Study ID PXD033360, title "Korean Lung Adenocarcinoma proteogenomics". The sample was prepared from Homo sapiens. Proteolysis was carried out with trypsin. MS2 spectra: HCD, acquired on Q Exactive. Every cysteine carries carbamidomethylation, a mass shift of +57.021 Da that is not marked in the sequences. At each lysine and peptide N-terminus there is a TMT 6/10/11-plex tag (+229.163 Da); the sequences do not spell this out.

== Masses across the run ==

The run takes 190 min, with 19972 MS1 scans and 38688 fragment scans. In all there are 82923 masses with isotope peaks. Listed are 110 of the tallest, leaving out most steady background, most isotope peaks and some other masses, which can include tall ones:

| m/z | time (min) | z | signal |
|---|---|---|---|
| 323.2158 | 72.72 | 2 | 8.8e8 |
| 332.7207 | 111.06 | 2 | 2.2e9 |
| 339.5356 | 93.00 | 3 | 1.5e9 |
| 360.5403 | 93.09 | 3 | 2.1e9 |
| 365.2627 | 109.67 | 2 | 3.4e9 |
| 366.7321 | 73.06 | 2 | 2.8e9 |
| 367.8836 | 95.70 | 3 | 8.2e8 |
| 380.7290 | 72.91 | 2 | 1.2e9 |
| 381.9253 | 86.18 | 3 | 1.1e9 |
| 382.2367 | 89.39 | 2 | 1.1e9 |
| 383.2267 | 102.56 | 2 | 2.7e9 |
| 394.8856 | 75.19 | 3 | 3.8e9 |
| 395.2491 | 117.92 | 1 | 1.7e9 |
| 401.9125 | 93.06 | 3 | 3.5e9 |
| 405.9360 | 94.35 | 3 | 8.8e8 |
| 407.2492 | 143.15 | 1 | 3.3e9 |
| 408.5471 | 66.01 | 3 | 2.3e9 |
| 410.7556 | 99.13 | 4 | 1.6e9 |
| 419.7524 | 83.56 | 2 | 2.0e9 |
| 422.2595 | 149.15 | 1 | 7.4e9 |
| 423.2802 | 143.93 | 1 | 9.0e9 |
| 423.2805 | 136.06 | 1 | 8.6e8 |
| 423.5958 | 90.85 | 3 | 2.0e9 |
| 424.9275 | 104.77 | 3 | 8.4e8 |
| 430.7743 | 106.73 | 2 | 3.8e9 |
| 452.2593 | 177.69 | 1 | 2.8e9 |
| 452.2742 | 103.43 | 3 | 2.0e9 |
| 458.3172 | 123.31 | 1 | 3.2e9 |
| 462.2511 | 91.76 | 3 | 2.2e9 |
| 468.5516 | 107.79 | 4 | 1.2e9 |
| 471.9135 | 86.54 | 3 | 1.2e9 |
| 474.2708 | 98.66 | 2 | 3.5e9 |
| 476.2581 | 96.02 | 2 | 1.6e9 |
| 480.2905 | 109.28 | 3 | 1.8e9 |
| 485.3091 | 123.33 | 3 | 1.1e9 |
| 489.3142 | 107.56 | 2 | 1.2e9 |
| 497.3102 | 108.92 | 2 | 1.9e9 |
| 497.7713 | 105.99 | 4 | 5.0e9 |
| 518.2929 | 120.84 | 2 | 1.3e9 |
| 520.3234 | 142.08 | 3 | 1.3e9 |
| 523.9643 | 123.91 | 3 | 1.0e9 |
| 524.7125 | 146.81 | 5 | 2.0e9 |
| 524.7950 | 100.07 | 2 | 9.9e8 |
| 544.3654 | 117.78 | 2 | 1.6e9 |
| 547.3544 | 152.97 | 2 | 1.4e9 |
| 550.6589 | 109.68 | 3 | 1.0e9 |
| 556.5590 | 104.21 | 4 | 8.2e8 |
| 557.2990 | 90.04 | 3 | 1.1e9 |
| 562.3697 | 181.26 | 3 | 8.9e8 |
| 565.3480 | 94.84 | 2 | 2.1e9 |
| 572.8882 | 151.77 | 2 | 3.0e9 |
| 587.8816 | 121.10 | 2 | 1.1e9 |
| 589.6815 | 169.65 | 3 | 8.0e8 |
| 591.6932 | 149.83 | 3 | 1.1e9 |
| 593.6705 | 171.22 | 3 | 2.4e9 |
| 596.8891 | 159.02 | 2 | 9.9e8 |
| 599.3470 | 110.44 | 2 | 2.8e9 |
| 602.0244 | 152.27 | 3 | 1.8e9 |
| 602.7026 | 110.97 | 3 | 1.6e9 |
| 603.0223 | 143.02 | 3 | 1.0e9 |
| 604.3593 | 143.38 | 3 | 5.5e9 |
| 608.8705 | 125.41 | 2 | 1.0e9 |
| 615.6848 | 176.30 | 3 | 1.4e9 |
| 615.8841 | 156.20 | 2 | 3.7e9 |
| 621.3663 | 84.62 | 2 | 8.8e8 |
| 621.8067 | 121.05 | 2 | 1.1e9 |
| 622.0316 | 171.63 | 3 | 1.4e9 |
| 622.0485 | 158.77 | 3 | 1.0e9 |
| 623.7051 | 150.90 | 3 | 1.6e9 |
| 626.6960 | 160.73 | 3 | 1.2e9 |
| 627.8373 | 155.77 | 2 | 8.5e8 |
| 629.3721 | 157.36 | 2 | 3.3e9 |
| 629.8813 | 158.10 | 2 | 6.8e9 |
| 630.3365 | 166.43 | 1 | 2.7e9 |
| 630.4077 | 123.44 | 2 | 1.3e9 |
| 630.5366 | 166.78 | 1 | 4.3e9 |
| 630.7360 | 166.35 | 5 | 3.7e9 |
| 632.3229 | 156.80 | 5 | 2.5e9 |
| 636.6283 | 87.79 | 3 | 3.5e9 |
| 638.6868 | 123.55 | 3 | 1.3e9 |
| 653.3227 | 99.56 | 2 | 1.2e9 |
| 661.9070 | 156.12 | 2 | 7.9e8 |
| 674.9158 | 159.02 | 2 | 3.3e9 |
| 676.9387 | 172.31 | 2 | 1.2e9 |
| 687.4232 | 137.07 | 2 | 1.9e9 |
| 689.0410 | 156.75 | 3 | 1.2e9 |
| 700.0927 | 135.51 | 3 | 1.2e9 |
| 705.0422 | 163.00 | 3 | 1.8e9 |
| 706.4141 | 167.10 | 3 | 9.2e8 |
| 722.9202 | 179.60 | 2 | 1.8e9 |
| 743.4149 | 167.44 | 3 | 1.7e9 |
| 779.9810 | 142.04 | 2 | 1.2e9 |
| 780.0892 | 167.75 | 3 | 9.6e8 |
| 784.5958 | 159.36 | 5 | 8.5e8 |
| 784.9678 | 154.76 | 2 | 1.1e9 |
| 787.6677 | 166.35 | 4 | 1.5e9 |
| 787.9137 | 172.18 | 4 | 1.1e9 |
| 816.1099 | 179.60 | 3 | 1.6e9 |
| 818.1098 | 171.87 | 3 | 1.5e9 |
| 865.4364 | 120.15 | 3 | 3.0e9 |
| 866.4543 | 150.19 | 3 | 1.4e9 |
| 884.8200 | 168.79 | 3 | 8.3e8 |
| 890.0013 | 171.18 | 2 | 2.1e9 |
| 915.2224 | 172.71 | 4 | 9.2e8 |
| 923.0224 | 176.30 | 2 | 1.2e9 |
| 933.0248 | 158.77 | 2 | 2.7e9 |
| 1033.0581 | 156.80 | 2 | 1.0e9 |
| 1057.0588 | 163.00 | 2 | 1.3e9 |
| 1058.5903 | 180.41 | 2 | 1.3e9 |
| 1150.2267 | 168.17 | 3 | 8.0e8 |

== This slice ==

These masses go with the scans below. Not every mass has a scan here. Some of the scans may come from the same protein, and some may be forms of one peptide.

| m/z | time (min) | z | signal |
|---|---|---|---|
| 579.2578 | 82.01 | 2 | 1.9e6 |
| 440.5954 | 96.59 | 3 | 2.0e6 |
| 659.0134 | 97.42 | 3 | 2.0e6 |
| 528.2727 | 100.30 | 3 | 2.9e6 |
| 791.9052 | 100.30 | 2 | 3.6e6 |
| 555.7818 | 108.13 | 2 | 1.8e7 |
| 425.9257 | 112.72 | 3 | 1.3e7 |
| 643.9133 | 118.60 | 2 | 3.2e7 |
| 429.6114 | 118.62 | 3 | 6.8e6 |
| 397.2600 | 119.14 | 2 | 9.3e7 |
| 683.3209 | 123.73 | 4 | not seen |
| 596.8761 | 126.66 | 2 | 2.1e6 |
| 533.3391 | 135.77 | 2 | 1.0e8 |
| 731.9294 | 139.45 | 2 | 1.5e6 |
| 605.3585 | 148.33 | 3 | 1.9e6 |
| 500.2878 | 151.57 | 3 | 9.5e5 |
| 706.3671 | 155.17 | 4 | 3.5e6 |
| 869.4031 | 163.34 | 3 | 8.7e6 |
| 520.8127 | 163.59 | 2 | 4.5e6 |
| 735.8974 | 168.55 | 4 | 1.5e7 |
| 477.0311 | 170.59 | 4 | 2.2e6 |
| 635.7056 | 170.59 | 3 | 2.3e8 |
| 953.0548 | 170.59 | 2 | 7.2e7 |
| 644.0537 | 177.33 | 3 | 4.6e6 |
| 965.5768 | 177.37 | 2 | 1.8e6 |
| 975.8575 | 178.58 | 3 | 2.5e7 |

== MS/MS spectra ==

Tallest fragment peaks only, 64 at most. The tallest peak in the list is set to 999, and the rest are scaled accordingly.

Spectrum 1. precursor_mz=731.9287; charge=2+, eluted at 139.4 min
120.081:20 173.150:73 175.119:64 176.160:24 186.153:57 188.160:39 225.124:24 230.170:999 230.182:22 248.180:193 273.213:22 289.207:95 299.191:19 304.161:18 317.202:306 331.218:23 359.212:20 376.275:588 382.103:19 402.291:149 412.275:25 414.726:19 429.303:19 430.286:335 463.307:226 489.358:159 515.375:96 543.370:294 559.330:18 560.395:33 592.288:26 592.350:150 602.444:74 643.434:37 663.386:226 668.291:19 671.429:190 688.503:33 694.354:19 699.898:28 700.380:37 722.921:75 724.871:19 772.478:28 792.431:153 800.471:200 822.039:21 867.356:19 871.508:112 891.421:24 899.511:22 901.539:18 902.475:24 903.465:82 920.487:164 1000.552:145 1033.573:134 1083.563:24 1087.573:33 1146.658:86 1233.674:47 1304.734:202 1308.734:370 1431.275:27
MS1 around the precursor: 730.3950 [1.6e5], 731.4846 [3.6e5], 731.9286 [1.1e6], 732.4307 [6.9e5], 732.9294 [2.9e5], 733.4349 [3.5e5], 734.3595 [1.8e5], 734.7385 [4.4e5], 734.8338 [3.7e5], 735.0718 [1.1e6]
Call: SLLQEAESK
Certainty: 99%
Peak labels:
376.275 y1
463.307 y2
592.350 y3
663.386 y4
792.431 y5
920.487 y6
1033.573 y7
1146.658 y8
317.202 b1
430.286 b2
543.370 b3
671.429 b4
800.471 b5
871.508 b6
1000.552 b7
1087.573 b8
902.475 y6-H2O
903.465 y6-NH3
412.275 b2-H2O
289.207 a1
402.291 a2
515.375 a3
643.434 a4
772.478 a5
722.921 precursor-H2O++
230.170 tag ion

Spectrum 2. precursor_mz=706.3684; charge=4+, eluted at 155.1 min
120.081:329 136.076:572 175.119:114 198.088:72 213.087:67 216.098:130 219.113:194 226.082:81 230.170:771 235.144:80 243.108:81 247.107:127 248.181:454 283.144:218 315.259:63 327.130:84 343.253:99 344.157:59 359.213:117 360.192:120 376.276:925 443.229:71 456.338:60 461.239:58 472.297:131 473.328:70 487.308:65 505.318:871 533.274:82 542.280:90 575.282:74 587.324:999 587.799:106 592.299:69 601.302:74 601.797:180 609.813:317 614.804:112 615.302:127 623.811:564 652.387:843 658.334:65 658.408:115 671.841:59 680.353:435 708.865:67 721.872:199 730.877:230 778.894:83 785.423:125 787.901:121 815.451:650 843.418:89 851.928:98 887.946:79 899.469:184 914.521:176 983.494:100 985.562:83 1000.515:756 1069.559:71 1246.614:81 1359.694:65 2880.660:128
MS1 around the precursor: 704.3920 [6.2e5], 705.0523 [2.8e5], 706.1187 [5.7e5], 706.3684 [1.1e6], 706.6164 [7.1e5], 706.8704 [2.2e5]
Call: ELDPTNM(+15.99)TYITNQAAVYFEK
Certainty: 90%
Peak labels:
376.276 y1
505.318 y2
652.387 y3
815.451 y4
914.521 y5
985.562 y6
359.213 b1
472.297 b2
587.324 b3
785.423 b5
899.469 b6
487.308 y2-H2O
1246.614 b9-CH4SO
1359.694 b10-CH4SO
198.088 internal TN-H2O
213.087 internal DP
216.098 internal TN
243.108 internal NQ
344.157 internal TNQ
120.081 imm F
136.076 imm Y
230.170 tag ion

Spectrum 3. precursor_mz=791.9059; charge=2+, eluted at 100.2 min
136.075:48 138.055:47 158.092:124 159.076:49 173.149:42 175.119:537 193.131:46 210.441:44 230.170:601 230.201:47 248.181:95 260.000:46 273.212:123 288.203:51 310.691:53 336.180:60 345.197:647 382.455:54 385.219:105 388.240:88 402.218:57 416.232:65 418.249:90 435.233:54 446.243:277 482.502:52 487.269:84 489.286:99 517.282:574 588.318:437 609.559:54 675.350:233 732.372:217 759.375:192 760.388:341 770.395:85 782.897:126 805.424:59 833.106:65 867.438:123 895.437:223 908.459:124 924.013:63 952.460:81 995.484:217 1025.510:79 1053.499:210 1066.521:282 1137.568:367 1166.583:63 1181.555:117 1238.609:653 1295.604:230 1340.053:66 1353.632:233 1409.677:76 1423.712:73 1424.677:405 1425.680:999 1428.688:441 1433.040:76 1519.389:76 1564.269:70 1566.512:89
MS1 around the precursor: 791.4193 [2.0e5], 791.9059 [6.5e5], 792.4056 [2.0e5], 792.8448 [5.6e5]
Call: DTAASGYGTQNIR
Certainty: 99%
Peak labels:
175.119 y1
288.203 y2
908.459 y8
995.484 y9
1066.521 y10
1137.568 y11
1238.609 y12
345.197 b1
446.243 b2
517.282 b3
588.318 b4
675.350 b5
732.372 b6
895.437 b7
952.460 b8
1053.499 b9
1181.555 b10
1295.604 b11
158.092 y1-NH3
385.219 y3-NH3
336.180 y6-NH3++
418.249 a2
489.286 a3
867.438 a7
1025.510 a9
782.897 precursor-H2O++
159.076 internal AS
136.075 imm Y
230.170 tag ion

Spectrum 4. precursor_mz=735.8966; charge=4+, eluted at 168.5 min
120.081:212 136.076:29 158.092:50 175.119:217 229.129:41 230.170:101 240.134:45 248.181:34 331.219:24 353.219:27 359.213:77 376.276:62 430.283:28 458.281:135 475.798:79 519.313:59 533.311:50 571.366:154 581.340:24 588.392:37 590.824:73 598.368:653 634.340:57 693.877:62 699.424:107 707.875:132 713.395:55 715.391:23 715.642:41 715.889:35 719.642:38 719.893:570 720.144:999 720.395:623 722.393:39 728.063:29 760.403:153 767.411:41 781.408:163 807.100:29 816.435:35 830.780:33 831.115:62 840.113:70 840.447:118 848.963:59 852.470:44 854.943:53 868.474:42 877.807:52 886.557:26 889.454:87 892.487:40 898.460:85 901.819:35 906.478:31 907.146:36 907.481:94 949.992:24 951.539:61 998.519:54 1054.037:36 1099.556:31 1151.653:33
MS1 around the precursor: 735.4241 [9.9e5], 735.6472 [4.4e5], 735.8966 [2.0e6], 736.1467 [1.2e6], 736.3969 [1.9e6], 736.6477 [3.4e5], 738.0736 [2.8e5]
Call: EVLQVM(+15.99)PSDSFFFSIVRDPAALAR
Certainty: 90%
Peak labels:
175.119 y1
598.368 y6
713.395 y7
848.963 y15++
906.478 y16++
949.992 y17++
998.519 y18++
359.213 b1
458.281 b2
571.366 b3
699.424 b4
158.092 y1-NH3
229.129 y2-NH3
581.340 y6-NH3
852.470 y8-NH3
951.539 y9-NH3
1151.653 y11-NH3
840.447 y15-NH3++
331.219 a1
719.893 precursor-CH4SO++++
240.134 internal PAA
353.219 internal PAAL
120.081 imm F
230.170 tag ion
720.144 precursor-CH4SO++++ M+1
720.395 precursor-CH4SO++++ M+2

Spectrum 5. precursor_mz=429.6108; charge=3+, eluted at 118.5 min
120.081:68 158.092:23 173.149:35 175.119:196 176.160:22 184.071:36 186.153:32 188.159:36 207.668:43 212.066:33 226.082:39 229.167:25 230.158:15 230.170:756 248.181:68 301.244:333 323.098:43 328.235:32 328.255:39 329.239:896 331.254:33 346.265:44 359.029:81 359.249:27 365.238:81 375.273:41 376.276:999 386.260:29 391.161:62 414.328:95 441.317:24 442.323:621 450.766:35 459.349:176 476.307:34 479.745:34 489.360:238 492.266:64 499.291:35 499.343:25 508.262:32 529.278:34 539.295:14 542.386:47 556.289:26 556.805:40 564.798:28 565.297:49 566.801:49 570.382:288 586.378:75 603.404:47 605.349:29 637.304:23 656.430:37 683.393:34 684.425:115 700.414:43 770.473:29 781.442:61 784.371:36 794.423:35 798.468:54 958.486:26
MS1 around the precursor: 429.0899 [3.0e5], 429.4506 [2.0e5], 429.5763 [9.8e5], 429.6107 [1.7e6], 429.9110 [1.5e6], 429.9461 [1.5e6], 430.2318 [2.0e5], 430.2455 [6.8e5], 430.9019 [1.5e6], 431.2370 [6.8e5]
Call: VIQNNLK
Certainty: 99%
Peak labels:
376.276 y1
489.360 y2
603.404 y3
329.239 b1
442.323 b2
570.382 b3
684.425 b4
798.468 b5
359.249 y1-NH3
586.378 y3-NH3
700.414 y4-NH3
781.442 b5-NH3
301.244 a1
414.328 a2
542.386 a3
656.430 a4
770.473 a5
230.170 tag ion

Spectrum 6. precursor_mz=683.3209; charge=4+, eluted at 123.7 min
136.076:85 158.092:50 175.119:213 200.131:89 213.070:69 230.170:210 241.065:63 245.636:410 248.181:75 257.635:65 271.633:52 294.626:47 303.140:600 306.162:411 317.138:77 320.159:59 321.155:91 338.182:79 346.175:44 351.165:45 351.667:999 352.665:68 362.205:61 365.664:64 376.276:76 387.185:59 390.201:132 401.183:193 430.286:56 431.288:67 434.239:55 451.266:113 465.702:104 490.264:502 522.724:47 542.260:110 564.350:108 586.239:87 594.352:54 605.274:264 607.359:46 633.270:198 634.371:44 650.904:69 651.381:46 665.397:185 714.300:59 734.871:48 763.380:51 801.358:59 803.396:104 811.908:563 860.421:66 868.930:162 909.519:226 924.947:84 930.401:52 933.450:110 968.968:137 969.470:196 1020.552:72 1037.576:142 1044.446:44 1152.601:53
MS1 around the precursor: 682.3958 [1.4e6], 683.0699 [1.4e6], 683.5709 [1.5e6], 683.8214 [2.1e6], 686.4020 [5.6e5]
Call: CM(+15.99)CPAENPGCRDQPFTILYR
Certainty: 90%
Peak labels:
175.119 y1
338.182 y2
451.266 y3
564.350 y4
665.397 y5
909.519 y7
1037.576 y8
1152.601 y9
734.871 y11++
763.380 y12++
811.908 y13++
868.930 y14++
933.450 y15++
968.968 y16++
390.201 b1
158.092 y1-NH3
321.155 y2-NH3
434.239 y3-NH3
1020.552 y8-NH3
803.396 y13-NH3++
860.421 y14-NH3++
633.270 b3-CH4SO
801.358 b5-CH4SO
930.401 b6-CH4SO
1044.446 b7-CH4SO
362.205 a1
346.175 internal PFT
586.239 internal PGCRD
714.300 internal PGCRDQ
136.076 imm Y
230.170 tag ion
969.470 y16++ M+1

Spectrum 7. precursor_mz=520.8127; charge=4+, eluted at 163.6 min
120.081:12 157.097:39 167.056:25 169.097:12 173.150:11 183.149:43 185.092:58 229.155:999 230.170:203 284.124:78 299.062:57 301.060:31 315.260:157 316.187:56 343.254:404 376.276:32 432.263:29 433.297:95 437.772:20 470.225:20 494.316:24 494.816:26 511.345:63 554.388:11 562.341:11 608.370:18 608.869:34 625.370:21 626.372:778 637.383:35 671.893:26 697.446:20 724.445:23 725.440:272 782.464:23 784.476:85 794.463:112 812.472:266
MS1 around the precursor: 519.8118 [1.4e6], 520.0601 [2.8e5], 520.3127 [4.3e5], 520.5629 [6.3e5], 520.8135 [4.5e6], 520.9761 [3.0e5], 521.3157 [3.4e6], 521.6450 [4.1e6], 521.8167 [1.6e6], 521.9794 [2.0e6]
Call: not identified

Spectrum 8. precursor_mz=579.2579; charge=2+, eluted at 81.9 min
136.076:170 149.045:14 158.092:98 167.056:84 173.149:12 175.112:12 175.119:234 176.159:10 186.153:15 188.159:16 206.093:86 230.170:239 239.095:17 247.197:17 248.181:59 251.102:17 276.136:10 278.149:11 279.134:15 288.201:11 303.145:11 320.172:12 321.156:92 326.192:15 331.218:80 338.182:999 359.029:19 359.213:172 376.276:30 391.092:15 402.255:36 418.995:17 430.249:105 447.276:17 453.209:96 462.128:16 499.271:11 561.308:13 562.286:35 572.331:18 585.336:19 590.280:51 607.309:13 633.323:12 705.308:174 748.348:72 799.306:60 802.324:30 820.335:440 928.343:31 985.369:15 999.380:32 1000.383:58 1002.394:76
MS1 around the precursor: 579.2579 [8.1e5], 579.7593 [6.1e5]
Call: EACDDYR
Certainty: 99%
Peak labels:
175.119 y1
338.182 y2
453.209 y3
799.306 y6
359.213 b1
430.249 b2
590.280 b3
705.308 b4
820.335 b5
158.092 y1-NH3
320.172 y2-H2O
321.156 y2-NH3
802.324 b5-H2O
331.218 a1
402.255 a2
562.286 a3
391.092 internal CDD
462.128 internal ACDD
136.076 imm Y
230.170 tag ion

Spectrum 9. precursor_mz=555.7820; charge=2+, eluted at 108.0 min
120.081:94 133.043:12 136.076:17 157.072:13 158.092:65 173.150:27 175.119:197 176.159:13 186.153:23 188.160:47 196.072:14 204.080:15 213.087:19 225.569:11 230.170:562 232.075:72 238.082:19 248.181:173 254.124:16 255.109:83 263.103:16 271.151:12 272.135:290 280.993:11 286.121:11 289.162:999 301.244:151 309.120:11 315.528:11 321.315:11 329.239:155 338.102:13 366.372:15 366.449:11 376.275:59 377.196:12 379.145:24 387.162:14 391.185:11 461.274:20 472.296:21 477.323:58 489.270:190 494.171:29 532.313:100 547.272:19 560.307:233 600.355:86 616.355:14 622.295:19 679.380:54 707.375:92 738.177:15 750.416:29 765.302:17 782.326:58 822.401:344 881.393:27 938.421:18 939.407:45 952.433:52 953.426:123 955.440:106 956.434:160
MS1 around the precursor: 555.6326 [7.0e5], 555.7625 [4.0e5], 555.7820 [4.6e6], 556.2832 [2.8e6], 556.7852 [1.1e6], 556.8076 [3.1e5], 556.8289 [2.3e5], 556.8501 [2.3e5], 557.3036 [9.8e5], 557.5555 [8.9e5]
Call: VCAFDNR
Certainty: 99%
Peak labels:
175.119 y1
289.162 y2
622.295 y5
782.326 y6
329.239 b1
489.270 b2
560.307 b3
707.375 b4
822.401 b5
158.092 y1-NH3
271.151 y2-H2O
272.135 y2-NH3
387.162 y3-NH3
765.302 y6-NH3
301.244 a1
461.274 a2
532.313 a3
679.380 a4
547.272 precursor-NH3++
204.080 internal CA-CO
232.075 internal CA
263.103 internal FD
379.145 internal CAF
494.171 internal CAFD
120.081 imm F
133.043 imm C(cam)
230.170 tag ion

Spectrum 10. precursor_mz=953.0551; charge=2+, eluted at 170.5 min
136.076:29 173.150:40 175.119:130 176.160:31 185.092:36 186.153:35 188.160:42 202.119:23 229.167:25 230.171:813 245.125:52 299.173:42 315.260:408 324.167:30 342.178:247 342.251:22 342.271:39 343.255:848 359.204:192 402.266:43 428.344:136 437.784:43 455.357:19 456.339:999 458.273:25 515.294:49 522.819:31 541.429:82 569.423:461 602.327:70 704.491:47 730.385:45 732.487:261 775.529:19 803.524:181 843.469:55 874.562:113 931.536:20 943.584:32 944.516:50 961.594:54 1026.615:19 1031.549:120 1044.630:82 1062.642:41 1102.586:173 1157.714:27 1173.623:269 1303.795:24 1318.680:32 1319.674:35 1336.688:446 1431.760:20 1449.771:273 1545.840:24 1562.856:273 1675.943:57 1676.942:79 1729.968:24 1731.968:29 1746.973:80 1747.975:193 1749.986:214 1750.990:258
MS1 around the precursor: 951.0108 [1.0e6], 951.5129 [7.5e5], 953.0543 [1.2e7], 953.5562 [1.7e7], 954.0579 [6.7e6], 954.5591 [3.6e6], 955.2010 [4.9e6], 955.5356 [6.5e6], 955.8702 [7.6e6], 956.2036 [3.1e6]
Call: LLIYAASTLQSGVPSR
Certainty: 99%
Peak labels:
175.119 y1
359.204 y3
458.273 y4
515.294 y5
602.327 y6
730.385 y7
843.469 y8
944.516 y9
1031.549 y10
1102.586 y11
1173.623 y12
1336.688 y13
1449.771 y14
1562.856 y15
343.255 b1
456.339 b2
569.423 b3
732.487 b4
803.524 b5
874.562 b6
961.594 b7
1062.642 b8
1303.795 b10
245.125 y2-NH3
342.178 y3-NH3
1318.680 y13-H2O
1431.760 y14-H2O
1545.840 y15-NH3
943.584 b7-H2O
1044.630 b8-H2O
1157.714 b9-H2O
315.260 a1
428.344 a2
541.429 a3
704.491 a4
775.529 a5
185.092 internal PS
136.076 imm Y
230.171 tag ion
1319.674 y13-H2O M+1

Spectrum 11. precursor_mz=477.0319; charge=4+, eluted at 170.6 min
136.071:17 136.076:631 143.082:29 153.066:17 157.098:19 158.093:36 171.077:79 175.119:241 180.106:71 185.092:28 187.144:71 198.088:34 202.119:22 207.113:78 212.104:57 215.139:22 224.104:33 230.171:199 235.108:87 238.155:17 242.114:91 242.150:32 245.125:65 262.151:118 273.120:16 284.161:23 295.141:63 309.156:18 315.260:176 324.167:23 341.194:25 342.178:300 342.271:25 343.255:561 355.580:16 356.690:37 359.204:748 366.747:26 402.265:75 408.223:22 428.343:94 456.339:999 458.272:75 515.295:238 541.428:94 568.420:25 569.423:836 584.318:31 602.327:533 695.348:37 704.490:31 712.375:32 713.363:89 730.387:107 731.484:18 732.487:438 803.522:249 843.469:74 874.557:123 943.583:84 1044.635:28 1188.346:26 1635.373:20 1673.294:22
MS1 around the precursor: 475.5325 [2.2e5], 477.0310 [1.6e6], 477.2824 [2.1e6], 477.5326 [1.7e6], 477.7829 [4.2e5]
The same neutral mass as scan 10, in a different charge state and at about the same time. Recurring here: that scan's b6, y1, y3, y4, y5, y6, y7 and y8.
Call: LLIYAASTLQSGVPSR
Certainty: 99%
Peak labels:
175.119 y1
262.151 y2
359.204 y3
180.106 y3++
458.272 y4
515.295 y5
602.327 y6
730.387 y7
843.469 y8
343.255 b1
456.339 b2
569.423 b3
732.487 b4
803.522 b5
874.557 b6
158.093 y1-NH3
245.125 y2-NH3
341.194 y3-H2O
342.178 y3-NH3
584.318 y6-H2O
712.375 y7-H2O
713.363 y7-NH3
356.690 y7-H2O++
943.583 b7-H2O
1044.635 b8-H2O
315.260 a1
428.343 a2
541.428 a3
704.490 a4
143.082 internal AA
157.098 internal GV
185.092 internal PS
187.144 internal TL-CO
207.113 internal YA-CO
215.139 internal TL
235.108 internal YA
242.150 internal LQ
273.120 internal QSG
284.161 internal VPS
136.076 imm Y
230.171 tag ion

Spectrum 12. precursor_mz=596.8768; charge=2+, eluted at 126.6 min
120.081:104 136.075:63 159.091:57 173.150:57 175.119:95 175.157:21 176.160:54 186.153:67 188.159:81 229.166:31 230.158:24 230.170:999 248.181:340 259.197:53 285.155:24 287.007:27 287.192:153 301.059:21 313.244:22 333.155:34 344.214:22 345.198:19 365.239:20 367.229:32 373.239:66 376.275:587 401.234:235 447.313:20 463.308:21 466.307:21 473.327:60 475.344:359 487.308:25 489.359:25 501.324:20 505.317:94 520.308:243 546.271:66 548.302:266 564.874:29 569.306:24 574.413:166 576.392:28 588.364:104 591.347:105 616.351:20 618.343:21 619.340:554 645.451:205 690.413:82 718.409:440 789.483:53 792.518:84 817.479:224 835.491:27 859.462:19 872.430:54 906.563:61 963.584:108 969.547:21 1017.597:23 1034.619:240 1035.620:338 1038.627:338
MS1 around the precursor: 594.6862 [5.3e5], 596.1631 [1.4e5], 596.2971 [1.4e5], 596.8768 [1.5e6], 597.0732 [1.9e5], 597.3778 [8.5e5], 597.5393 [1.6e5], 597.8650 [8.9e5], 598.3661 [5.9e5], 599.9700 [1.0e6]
Call: GNFAVVK
Certainty: 99%
Peak labels:
376.275 y1
475.344 y2
574.413 y3
645.451 y4
792.518 y5
906.563 y6
287.192 b1
401.234 b2
548.302 b3
619.340 b4
718.409 b5
817.479 b6
259.197 a1
373.239 a2
520.308 a3
591.347 a4
690.413 a5
789.483 a6
588.364 precursor-NH3++
333.155 internal NFA
120.081 imm F
230.170 tag ion

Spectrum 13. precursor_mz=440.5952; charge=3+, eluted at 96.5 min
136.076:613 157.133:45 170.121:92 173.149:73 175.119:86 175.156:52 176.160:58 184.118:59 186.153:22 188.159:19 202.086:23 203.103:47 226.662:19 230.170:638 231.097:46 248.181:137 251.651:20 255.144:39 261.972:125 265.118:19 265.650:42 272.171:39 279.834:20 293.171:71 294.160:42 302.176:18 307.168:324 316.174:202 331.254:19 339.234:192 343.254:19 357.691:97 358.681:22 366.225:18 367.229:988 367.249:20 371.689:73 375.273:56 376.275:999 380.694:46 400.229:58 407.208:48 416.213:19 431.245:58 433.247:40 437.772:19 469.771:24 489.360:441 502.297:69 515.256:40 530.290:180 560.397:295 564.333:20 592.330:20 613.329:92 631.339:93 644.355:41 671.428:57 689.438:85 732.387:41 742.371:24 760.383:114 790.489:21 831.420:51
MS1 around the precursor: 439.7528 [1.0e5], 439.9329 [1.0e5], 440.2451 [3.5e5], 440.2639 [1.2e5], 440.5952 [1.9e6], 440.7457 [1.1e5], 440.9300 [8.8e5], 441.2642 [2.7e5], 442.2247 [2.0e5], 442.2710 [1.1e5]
Call: HYTEAIK
Certainty: 99%
Peak labels:
376.275 y1
489.360 y2
560.397 y3
689.438 y4
790.489 y5
367.229 b1
184.118 b1++
530.290 b2
265.650 b2++
631.339 b3
316.174 b3++
760.383 b4
380.694 b4++
831.420 b5
416.213 b5++
671.428 y4-H2O
613.329 b3-H2O
307.168 b3-H2O++
742.371 b4-H2O
371.689 b4-H2O++
407.208 b5-H2O++
339.234 a1
502.297 a2
732.387 a4
203.103 internal TE-CO
231.097 internal TE
265.118 internal YT
136.076 imm Y
230.170 tag ion

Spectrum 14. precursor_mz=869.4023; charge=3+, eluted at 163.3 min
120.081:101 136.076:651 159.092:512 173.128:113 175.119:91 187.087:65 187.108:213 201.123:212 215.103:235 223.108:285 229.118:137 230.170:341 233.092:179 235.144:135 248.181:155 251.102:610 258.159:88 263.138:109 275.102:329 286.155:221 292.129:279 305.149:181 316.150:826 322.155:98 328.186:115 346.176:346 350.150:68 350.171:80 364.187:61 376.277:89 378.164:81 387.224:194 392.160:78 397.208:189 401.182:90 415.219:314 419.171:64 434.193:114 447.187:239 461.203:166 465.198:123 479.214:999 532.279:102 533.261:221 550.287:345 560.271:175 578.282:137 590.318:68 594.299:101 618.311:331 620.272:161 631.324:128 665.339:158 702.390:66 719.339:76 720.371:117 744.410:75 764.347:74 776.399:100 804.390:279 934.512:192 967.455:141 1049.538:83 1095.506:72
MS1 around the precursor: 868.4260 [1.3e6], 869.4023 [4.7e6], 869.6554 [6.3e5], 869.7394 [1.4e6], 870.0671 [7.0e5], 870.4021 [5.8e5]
Call: AGMEWYQTCSNN(+0.98)GLVAGFQSR
Certainty: 90%
Peak labels:
175.119 y1
594.299 y5
665.339 y6
934.512 y9
1049.538 y10
618.311 b4
804.390 b5
967.455 b6
1095.506 b7
590.318 a4
776.399 a5
120.081 imm F
136.076 imm Y
159.092 imm W
230.170 tag ion

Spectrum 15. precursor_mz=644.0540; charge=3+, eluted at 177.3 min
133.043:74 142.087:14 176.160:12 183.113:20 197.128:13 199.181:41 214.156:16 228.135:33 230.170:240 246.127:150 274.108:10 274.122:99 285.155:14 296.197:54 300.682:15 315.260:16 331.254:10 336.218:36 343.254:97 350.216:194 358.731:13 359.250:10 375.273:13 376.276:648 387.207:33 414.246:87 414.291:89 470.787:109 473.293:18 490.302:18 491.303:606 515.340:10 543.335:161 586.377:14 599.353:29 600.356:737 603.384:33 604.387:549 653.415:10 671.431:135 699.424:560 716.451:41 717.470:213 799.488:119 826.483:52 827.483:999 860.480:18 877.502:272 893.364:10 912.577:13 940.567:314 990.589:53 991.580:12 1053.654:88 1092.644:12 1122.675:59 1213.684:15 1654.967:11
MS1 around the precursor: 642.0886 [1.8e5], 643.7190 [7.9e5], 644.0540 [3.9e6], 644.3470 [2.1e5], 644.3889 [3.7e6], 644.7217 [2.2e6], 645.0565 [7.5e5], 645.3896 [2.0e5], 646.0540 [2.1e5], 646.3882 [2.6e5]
Call: LAEGVQLLCLIDK
Certainty: 99%
Peak labels:
376.276 y1
491.303 y2
604.387 y3
717.470 y4
877.502 y5
990.589 y6
343.254 b1
414.291 b2
543.335 b3
600.356 b4
699.424 b5
827.483 b6
940.567 b7
1053.654 b8
1213.684 b9
359.250 y1-NH3
473.293 y2-H2O
586.377 y3-H2O
860.480 y5-NH3
315.260 a1
515.340 a3
671.431 a5
799.488 a6
912.577 a7
228.135 internal VQ
246.127 internal LC-CO
274.122 internal LC
285.155 internal GVQ
387.207 internal LLC
133.043 imm C(cam)
230.170 tag ion

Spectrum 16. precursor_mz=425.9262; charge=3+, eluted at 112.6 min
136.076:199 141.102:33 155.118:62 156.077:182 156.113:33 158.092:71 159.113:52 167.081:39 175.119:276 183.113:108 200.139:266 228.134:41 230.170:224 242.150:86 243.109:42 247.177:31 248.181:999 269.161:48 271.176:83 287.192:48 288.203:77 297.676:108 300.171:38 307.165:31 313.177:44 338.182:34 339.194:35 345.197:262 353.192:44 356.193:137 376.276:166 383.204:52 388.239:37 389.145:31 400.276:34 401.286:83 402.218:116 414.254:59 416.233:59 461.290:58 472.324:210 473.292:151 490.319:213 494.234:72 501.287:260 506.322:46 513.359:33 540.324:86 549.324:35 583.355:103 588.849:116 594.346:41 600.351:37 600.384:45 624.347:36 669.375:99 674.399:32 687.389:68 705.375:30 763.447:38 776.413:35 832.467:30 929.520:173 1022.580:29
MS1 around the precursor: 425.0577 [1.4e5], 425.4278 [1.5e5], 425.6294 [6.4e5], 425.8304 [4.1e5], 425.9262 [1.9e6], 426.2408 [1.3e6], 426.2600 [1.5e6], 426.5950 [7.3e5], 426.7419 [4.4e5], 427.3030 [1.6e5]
Call: DGVVSVNK
Certainty: 99%
Peak labels:
376.276 y1
490.319 y2
345.197 b1
402.218 b2
501.287 b3
600.351 b4
687.389 b5
669.375 b5-H2O
473.292 a3
230.170 tag ion

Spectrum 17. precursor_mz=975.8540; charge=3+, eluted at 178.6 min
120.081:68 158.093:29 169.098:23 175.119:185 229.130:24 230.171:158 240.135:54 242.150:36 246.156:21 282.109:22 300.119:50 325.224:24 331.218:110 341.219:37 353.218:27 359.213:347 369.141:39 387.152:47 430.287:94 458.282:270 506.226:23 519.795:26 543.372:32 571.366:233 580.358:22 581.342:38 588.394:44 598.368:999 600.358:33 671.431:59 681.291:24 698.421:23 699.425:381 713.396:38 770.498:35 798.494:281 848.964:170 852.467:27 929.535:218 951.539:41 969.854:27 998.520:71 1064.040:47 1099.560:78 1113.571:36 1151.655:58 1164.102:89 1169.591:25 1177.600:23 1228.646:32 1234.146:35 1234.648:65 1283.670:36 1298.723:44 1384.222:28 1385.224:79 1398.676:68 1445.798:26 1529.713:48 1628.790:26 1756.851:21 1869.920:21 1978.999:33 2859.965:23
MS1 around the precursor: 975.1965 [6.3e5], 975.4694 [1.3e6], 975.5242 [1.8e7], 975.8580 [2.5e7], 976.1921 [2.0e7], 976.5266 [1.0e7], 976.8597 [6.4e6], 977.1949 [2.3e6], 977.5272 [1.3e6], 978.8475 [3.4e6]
Call: EVLQVMPSDSFFFSIVRDPAALAR at M+1
Certainty: 99%
Peak labels:
175.119 y1
246.156 y2
598.368 y6
713.396 y7
848.964 y15++
998.520 y18++
1064.040 y19++
1113.571 y20++
1177.600 y21++
1234.146 y22++
359.213 b1
458.282 b2
571.366 b3
699.425 b4
798.494 b5
929.535 b6
1228.646 b9
1164.102 b18++
1283.670 b21++
158.093 y1-NH3
229.130 y2-NH3
581.342 y6-NH3
852.467 y8-NH3
951.539 y9-NH3
1151.655 y11-NH3
1298.723 y12-NH3
1445.798 y13-NH3
1978.999 y18-NH3
331.218 a1
430.287 a2
543.372 a3
671.431 a4
770.498 a5
969.854 precursor-NH3+++
169.098 internal PA
240.135 internal PAA
242.150 internal LQ
282.109 internal PSD-H2O
300.119 internal PSD
341.219 internal VLQ
353.218 internal PAAL
387.152 internal PSDS
681.291 internal PSDSFF
120.081 imm F
230.171 tag ion
1234.648 y22++ M+1

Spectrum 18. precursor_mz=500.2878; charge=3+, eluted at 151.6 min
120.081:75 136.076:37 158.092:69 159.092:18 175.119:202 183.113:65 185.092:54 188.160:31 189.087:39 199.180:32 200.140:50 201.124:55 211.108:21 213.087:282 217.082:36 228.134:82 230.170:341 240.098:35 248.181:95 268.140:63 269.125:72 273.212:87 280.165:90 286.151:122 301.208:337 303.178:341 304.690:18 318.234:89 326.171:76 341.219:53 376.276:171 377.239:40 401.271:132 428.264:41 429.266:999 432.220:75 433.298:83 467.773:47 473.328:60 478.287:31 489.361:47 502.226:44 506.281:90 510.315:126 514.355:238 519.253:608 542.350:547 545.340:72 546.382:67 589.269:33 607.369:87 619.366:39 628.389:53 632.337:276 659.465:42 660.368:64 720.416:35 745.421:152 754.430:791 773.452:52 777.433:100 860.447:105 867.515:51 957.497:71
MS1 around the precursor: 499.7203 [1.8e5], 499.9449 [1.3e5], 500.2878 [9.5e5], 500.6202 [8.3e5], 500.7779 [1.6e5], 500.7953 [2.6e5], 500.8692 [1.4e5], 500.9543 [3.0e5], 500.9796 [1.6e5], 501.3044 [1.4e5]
Call: AQLPDLLSEQR
Certainty: 99%
Peak labels:
175.119 y1
303.178 y2
432.220 y3
519.253 y4
632.337 y5
745.421 y6
860.447 y7
957.497 y8
301.208 b1
429.266 b2
542.350 b3
754.430 b5
867.515 b6
158.092 y1-NH3
286.151 y2-NH3
502.226 y4-NH3
273.212 a1
401.271 a2
514.355 a3
183.113 internal LS-H2O
185.092 internal PD-CO
189.087 internal SE-CO
201.124 internal LS
213.087 internal PD
217.082 internal SE
326.171 internal LPD
230.170 tag ion

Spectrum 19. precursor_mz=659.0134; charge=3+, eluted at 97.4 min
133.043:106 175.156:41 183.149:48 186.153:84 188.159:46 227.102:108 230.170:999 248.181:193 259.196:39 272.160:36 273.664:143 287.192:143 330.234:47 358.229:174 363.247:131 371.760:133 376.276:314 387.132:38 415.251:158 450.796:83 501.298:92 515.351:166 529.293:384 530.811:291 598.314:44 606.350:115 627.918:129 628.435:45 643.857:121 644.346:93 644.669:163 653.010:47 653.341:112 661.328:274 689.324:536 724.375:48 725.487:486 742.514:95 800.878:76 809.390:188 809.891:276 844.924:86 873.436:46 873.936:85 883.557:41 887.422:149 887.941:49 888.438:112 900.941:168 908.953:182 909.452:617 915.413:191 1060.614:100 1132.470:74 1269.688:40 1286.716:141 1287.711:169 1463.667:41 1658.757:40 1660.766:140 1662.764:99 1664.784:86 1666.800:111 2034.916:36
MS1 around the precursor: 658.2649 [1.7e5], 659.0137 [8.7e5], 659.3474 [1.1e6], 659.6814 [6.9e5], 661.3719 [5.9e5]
Call: GAGNCPECGTPLRK
Certainty: 99%
Peak labels:
376.276 y1
742.514 y4
371.760 y4++
450.796 y6++
1060.614 y7
530.811 y7++
1286.716 y9
643.857 y9++
844.924 y13++
287.192 b1
358.229 b2
415.251 b3
529.293 b4
689.324 b5
915.413 b7
1132.470 b9
515.351 y2-NH3
628.435 y3-NH3
725.487 y4-NH3
363.247 y4-NH3++
883.557 y6-NH3
1269.688 y9-NH3
259.196 a1
330.234 a2
501.298 a4
661.328 a5
887.422 a7
653.010 precursor-H2O+++
653.341 precursor-NH3+++
227.102 internal PE
387.132 internal CPE
133.043 imm C(cam)
230.170 tag ion
1287.711 y9 M+1

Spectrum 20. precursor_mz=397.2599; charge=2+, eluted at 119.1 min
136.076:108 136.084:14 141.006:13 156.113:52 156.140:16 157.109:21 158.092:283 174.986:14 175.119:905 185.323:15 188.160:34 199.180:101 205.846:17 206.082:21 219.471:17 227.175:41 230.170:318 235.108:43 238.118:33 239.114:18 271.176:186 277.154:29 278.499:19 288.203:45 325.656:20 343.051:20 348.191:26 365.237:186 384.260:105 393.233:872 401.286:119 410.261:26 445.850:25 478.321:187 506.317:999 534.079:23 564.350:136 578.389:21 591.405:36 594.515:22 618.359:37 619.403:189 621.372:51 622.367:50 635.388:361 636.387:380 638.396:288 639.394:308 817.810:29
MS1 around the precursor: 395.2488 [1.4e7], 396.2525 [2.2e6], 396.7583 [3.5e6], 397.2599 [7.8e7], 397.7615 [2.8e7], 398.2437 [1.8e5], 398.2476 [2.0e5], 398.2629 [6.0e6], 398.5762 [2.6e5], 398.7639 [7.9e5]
Call: unassigned

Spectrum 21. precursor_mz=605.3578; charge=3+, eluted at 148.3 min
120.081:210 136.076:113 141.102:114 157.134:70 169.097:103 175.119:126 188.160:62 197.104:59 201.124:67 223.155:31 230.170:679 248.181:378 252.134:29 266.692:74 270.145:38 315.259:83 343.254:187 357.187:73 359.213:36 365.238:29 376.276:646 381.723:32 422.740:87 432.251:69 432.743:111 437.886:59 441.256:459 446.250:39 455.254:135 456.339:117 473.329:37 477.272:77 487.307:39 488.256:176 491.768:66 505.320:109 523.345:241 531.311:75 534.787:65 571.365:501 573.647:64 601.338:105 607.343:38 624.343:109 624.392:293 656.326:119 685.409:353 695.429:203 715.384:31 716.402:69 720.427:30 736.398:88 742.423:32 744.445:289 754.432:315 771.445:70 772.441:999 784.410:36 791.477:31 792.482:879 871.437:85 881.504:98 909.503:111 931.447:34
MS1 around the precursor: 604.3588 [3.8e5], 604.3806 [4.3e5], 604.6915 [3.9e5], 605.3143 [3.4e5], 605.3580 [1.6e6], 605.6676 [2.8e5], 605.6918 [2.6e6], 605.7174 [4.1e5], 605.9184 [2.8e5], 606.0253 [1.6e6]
Call: LLDNSHLPATFK
Certainty: 99%
Peak labels:
376.276 y1
523.345 y2
624.392 y3
695.429 y4
792.482 y5
343.254 b1
456.339 b2
571.365 b3
685.409 b4
772.441 b5
909.503 b6
455.254 b6++
754.432 b5-H2O
446.250 b6-H2O++
315.259 a1
744.445 a5
881.504 a6
141.102 internal PA-CO
169.097 internal PA
252.134 internal PAT-H2O
270.145 internal PAT
120.081 imm F
230.170 tag ion

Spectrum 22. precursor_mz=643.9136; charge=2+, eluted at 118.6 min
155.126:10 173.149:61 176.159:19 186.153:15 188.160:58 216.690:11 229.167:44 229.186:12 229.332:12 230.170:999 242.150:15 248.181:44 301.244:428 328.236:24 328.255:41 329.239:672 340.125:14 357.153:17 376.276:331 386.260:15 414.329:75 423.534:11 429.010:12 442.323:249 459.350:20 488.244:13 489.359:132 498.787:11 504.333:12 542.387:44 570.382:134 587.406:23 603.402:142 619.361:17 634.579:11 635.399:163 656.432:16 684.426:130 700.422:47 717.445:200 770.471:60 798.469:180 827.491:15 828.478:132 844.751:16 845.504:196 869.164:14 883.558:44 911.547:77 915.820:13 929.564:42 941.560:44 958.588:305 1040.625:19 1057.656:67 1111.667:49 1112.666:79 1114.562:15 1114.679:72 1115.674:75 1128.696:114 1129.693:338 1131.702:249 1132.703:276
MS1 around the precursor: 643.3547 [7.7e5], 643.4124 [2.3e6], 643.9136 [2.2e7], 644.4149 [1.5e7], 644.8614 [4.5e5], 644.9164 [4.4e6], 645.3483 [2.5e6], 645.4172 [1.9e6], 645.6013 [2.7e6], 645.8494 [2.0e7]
The same neutral mass as scan 5, at another charge and at about the same time. Shared peaks include scan 5's b1, b2, b3, b4, b5, y1, y2 and y3.
Call: VIQNNLK
Certainty: 99%
Peak labels:
376.276 y1
489.359 y2
603.402 y3
717.445 y4
845.504 y5
958.588 y6
329.239 b1
442.323 b2
570.382 b3
684.426 b4
798.469 b5
911.547 b6
700.422 y4-NH3
828.478 y5-NH3
941.560 y6-NH3
301.244 a1
414.329 a2
542.387 a3
656.432 a4
770.471 a5
883.558 a6
635.399 precursor-NH3++
242.150 internal IQ
357.153 internal QNN
230.170 tag ion

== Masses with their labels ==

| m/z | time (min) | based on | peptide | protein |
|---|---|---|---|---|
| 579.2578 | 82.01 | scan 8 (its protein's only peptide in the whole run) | EACDDYR | MGP (rests on one peptide) |
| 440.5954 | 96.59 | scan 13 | HYTEAIK | STIP1 |
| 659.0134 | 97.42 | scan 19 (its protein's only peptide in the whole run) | GAGNCPECGTPLRK | MNAT1 (rests on one peptide) |
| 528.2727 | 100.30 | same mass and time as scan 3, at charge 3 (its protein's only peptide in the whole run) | DTAASGYGTQNIR | NOSIP (rests on one peptide) |
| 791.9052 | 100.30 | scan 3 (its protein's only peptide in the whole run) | DTAASGYGTQNIR | NOSIP (rests on one peptide) |
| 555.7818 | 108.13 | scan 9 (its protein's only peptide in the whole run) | VCAFDNR | GIMAP1 (rests on one peptide) |
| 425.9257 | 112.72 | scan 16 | DGVVSVNK | NID2 |
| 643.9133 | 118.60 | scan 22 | VIQNNLK | NID2 |
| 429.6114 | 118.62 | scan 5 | VIQNNLK | NID2 |
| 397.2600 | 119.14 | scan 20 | unassigned | - |
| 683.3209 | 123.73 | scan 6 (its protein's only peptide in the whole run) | CM(+15.99)CPAENPGCRDQPFTILYR | FBLN5 (rests on one peptide) |
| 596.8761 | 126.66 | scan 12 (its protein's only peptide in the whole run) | GNFAVVK | DCLK2 (or a close relative) (rests on one peptide) |
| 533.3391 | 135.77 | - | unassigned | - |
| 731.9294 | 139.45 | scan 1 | SLLQEAESK | WDR11 |
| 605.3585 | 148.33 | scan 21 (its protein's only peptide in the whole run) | LLDNSHLPATFK | RAI1 (rests on one peptide) |
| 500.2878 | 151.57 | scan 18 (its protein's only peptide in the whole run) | AQLPDLLSEQR | RABEP2 (rests on one peptide) |
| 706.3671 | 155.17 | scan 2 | ELDPTNM(+15.99)TYITNQAAVYFEK | STIP1 |
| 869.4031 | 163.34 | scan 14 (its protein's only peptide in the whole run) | AGMEWYQTCSNN(+0.98)GLVAGFQSR | DPT (rests on one peptide) |
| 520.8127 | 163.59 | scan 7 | unassigned | - |
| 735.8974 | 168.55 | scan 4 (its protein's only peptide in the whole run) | EVLQVM(+15.99)PSDSFFFSIVRDPAALAR | GAL3ST4 (rests on one peptide) |
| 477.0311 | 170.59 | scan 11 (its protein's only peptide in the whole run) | LLIYAASTLQSGVPSR | IGKV1-9 (or a close relative) (rests on one peptide) |
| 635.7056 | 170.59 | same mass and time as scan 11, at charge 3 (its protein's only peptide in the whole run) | LLIYAASTLQSGVPSR | IGKV1-9 (or a close relative) (rests on one peptide) |
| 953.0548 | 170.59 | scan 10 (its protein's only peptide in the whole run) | LLIYAASTLQSGVPSR | IGKV1-9 (or a close relative) (rests on one peptide) |
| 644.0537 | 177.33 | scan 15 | LAEGVQLLCLIDK | WDR11 |
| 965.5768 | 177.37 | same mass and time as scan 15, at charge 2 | LAEGVQLLCLIDK | WDR11 |
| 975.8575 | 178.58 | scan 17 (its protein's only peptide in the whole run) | EVLQVMPSDSFFFSIVRDPAALAR at M+1 | GAL3ST4 (rests on one peptide) |

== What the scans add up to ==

- Scans 1 and 15: 2 peptides of WD repeat-containing protein 11 (WDR11, Q9BZH6). These scans cover residues 658-666 and 1063-1075 of its 1224 residues.
- Scans 2 and 13: 2 peptides of Stress-induced-phosphoprotein 1 (STIP1, P31948). These scans cover residues 253-272 and 382-388 of its 543 residues.
- Scans 5, 16 and 22: 2 peptides of Nidogen-2 (NID2, Q14112). These scans cover residues 1310-1316 and 1336-1343 of its 1375 residues.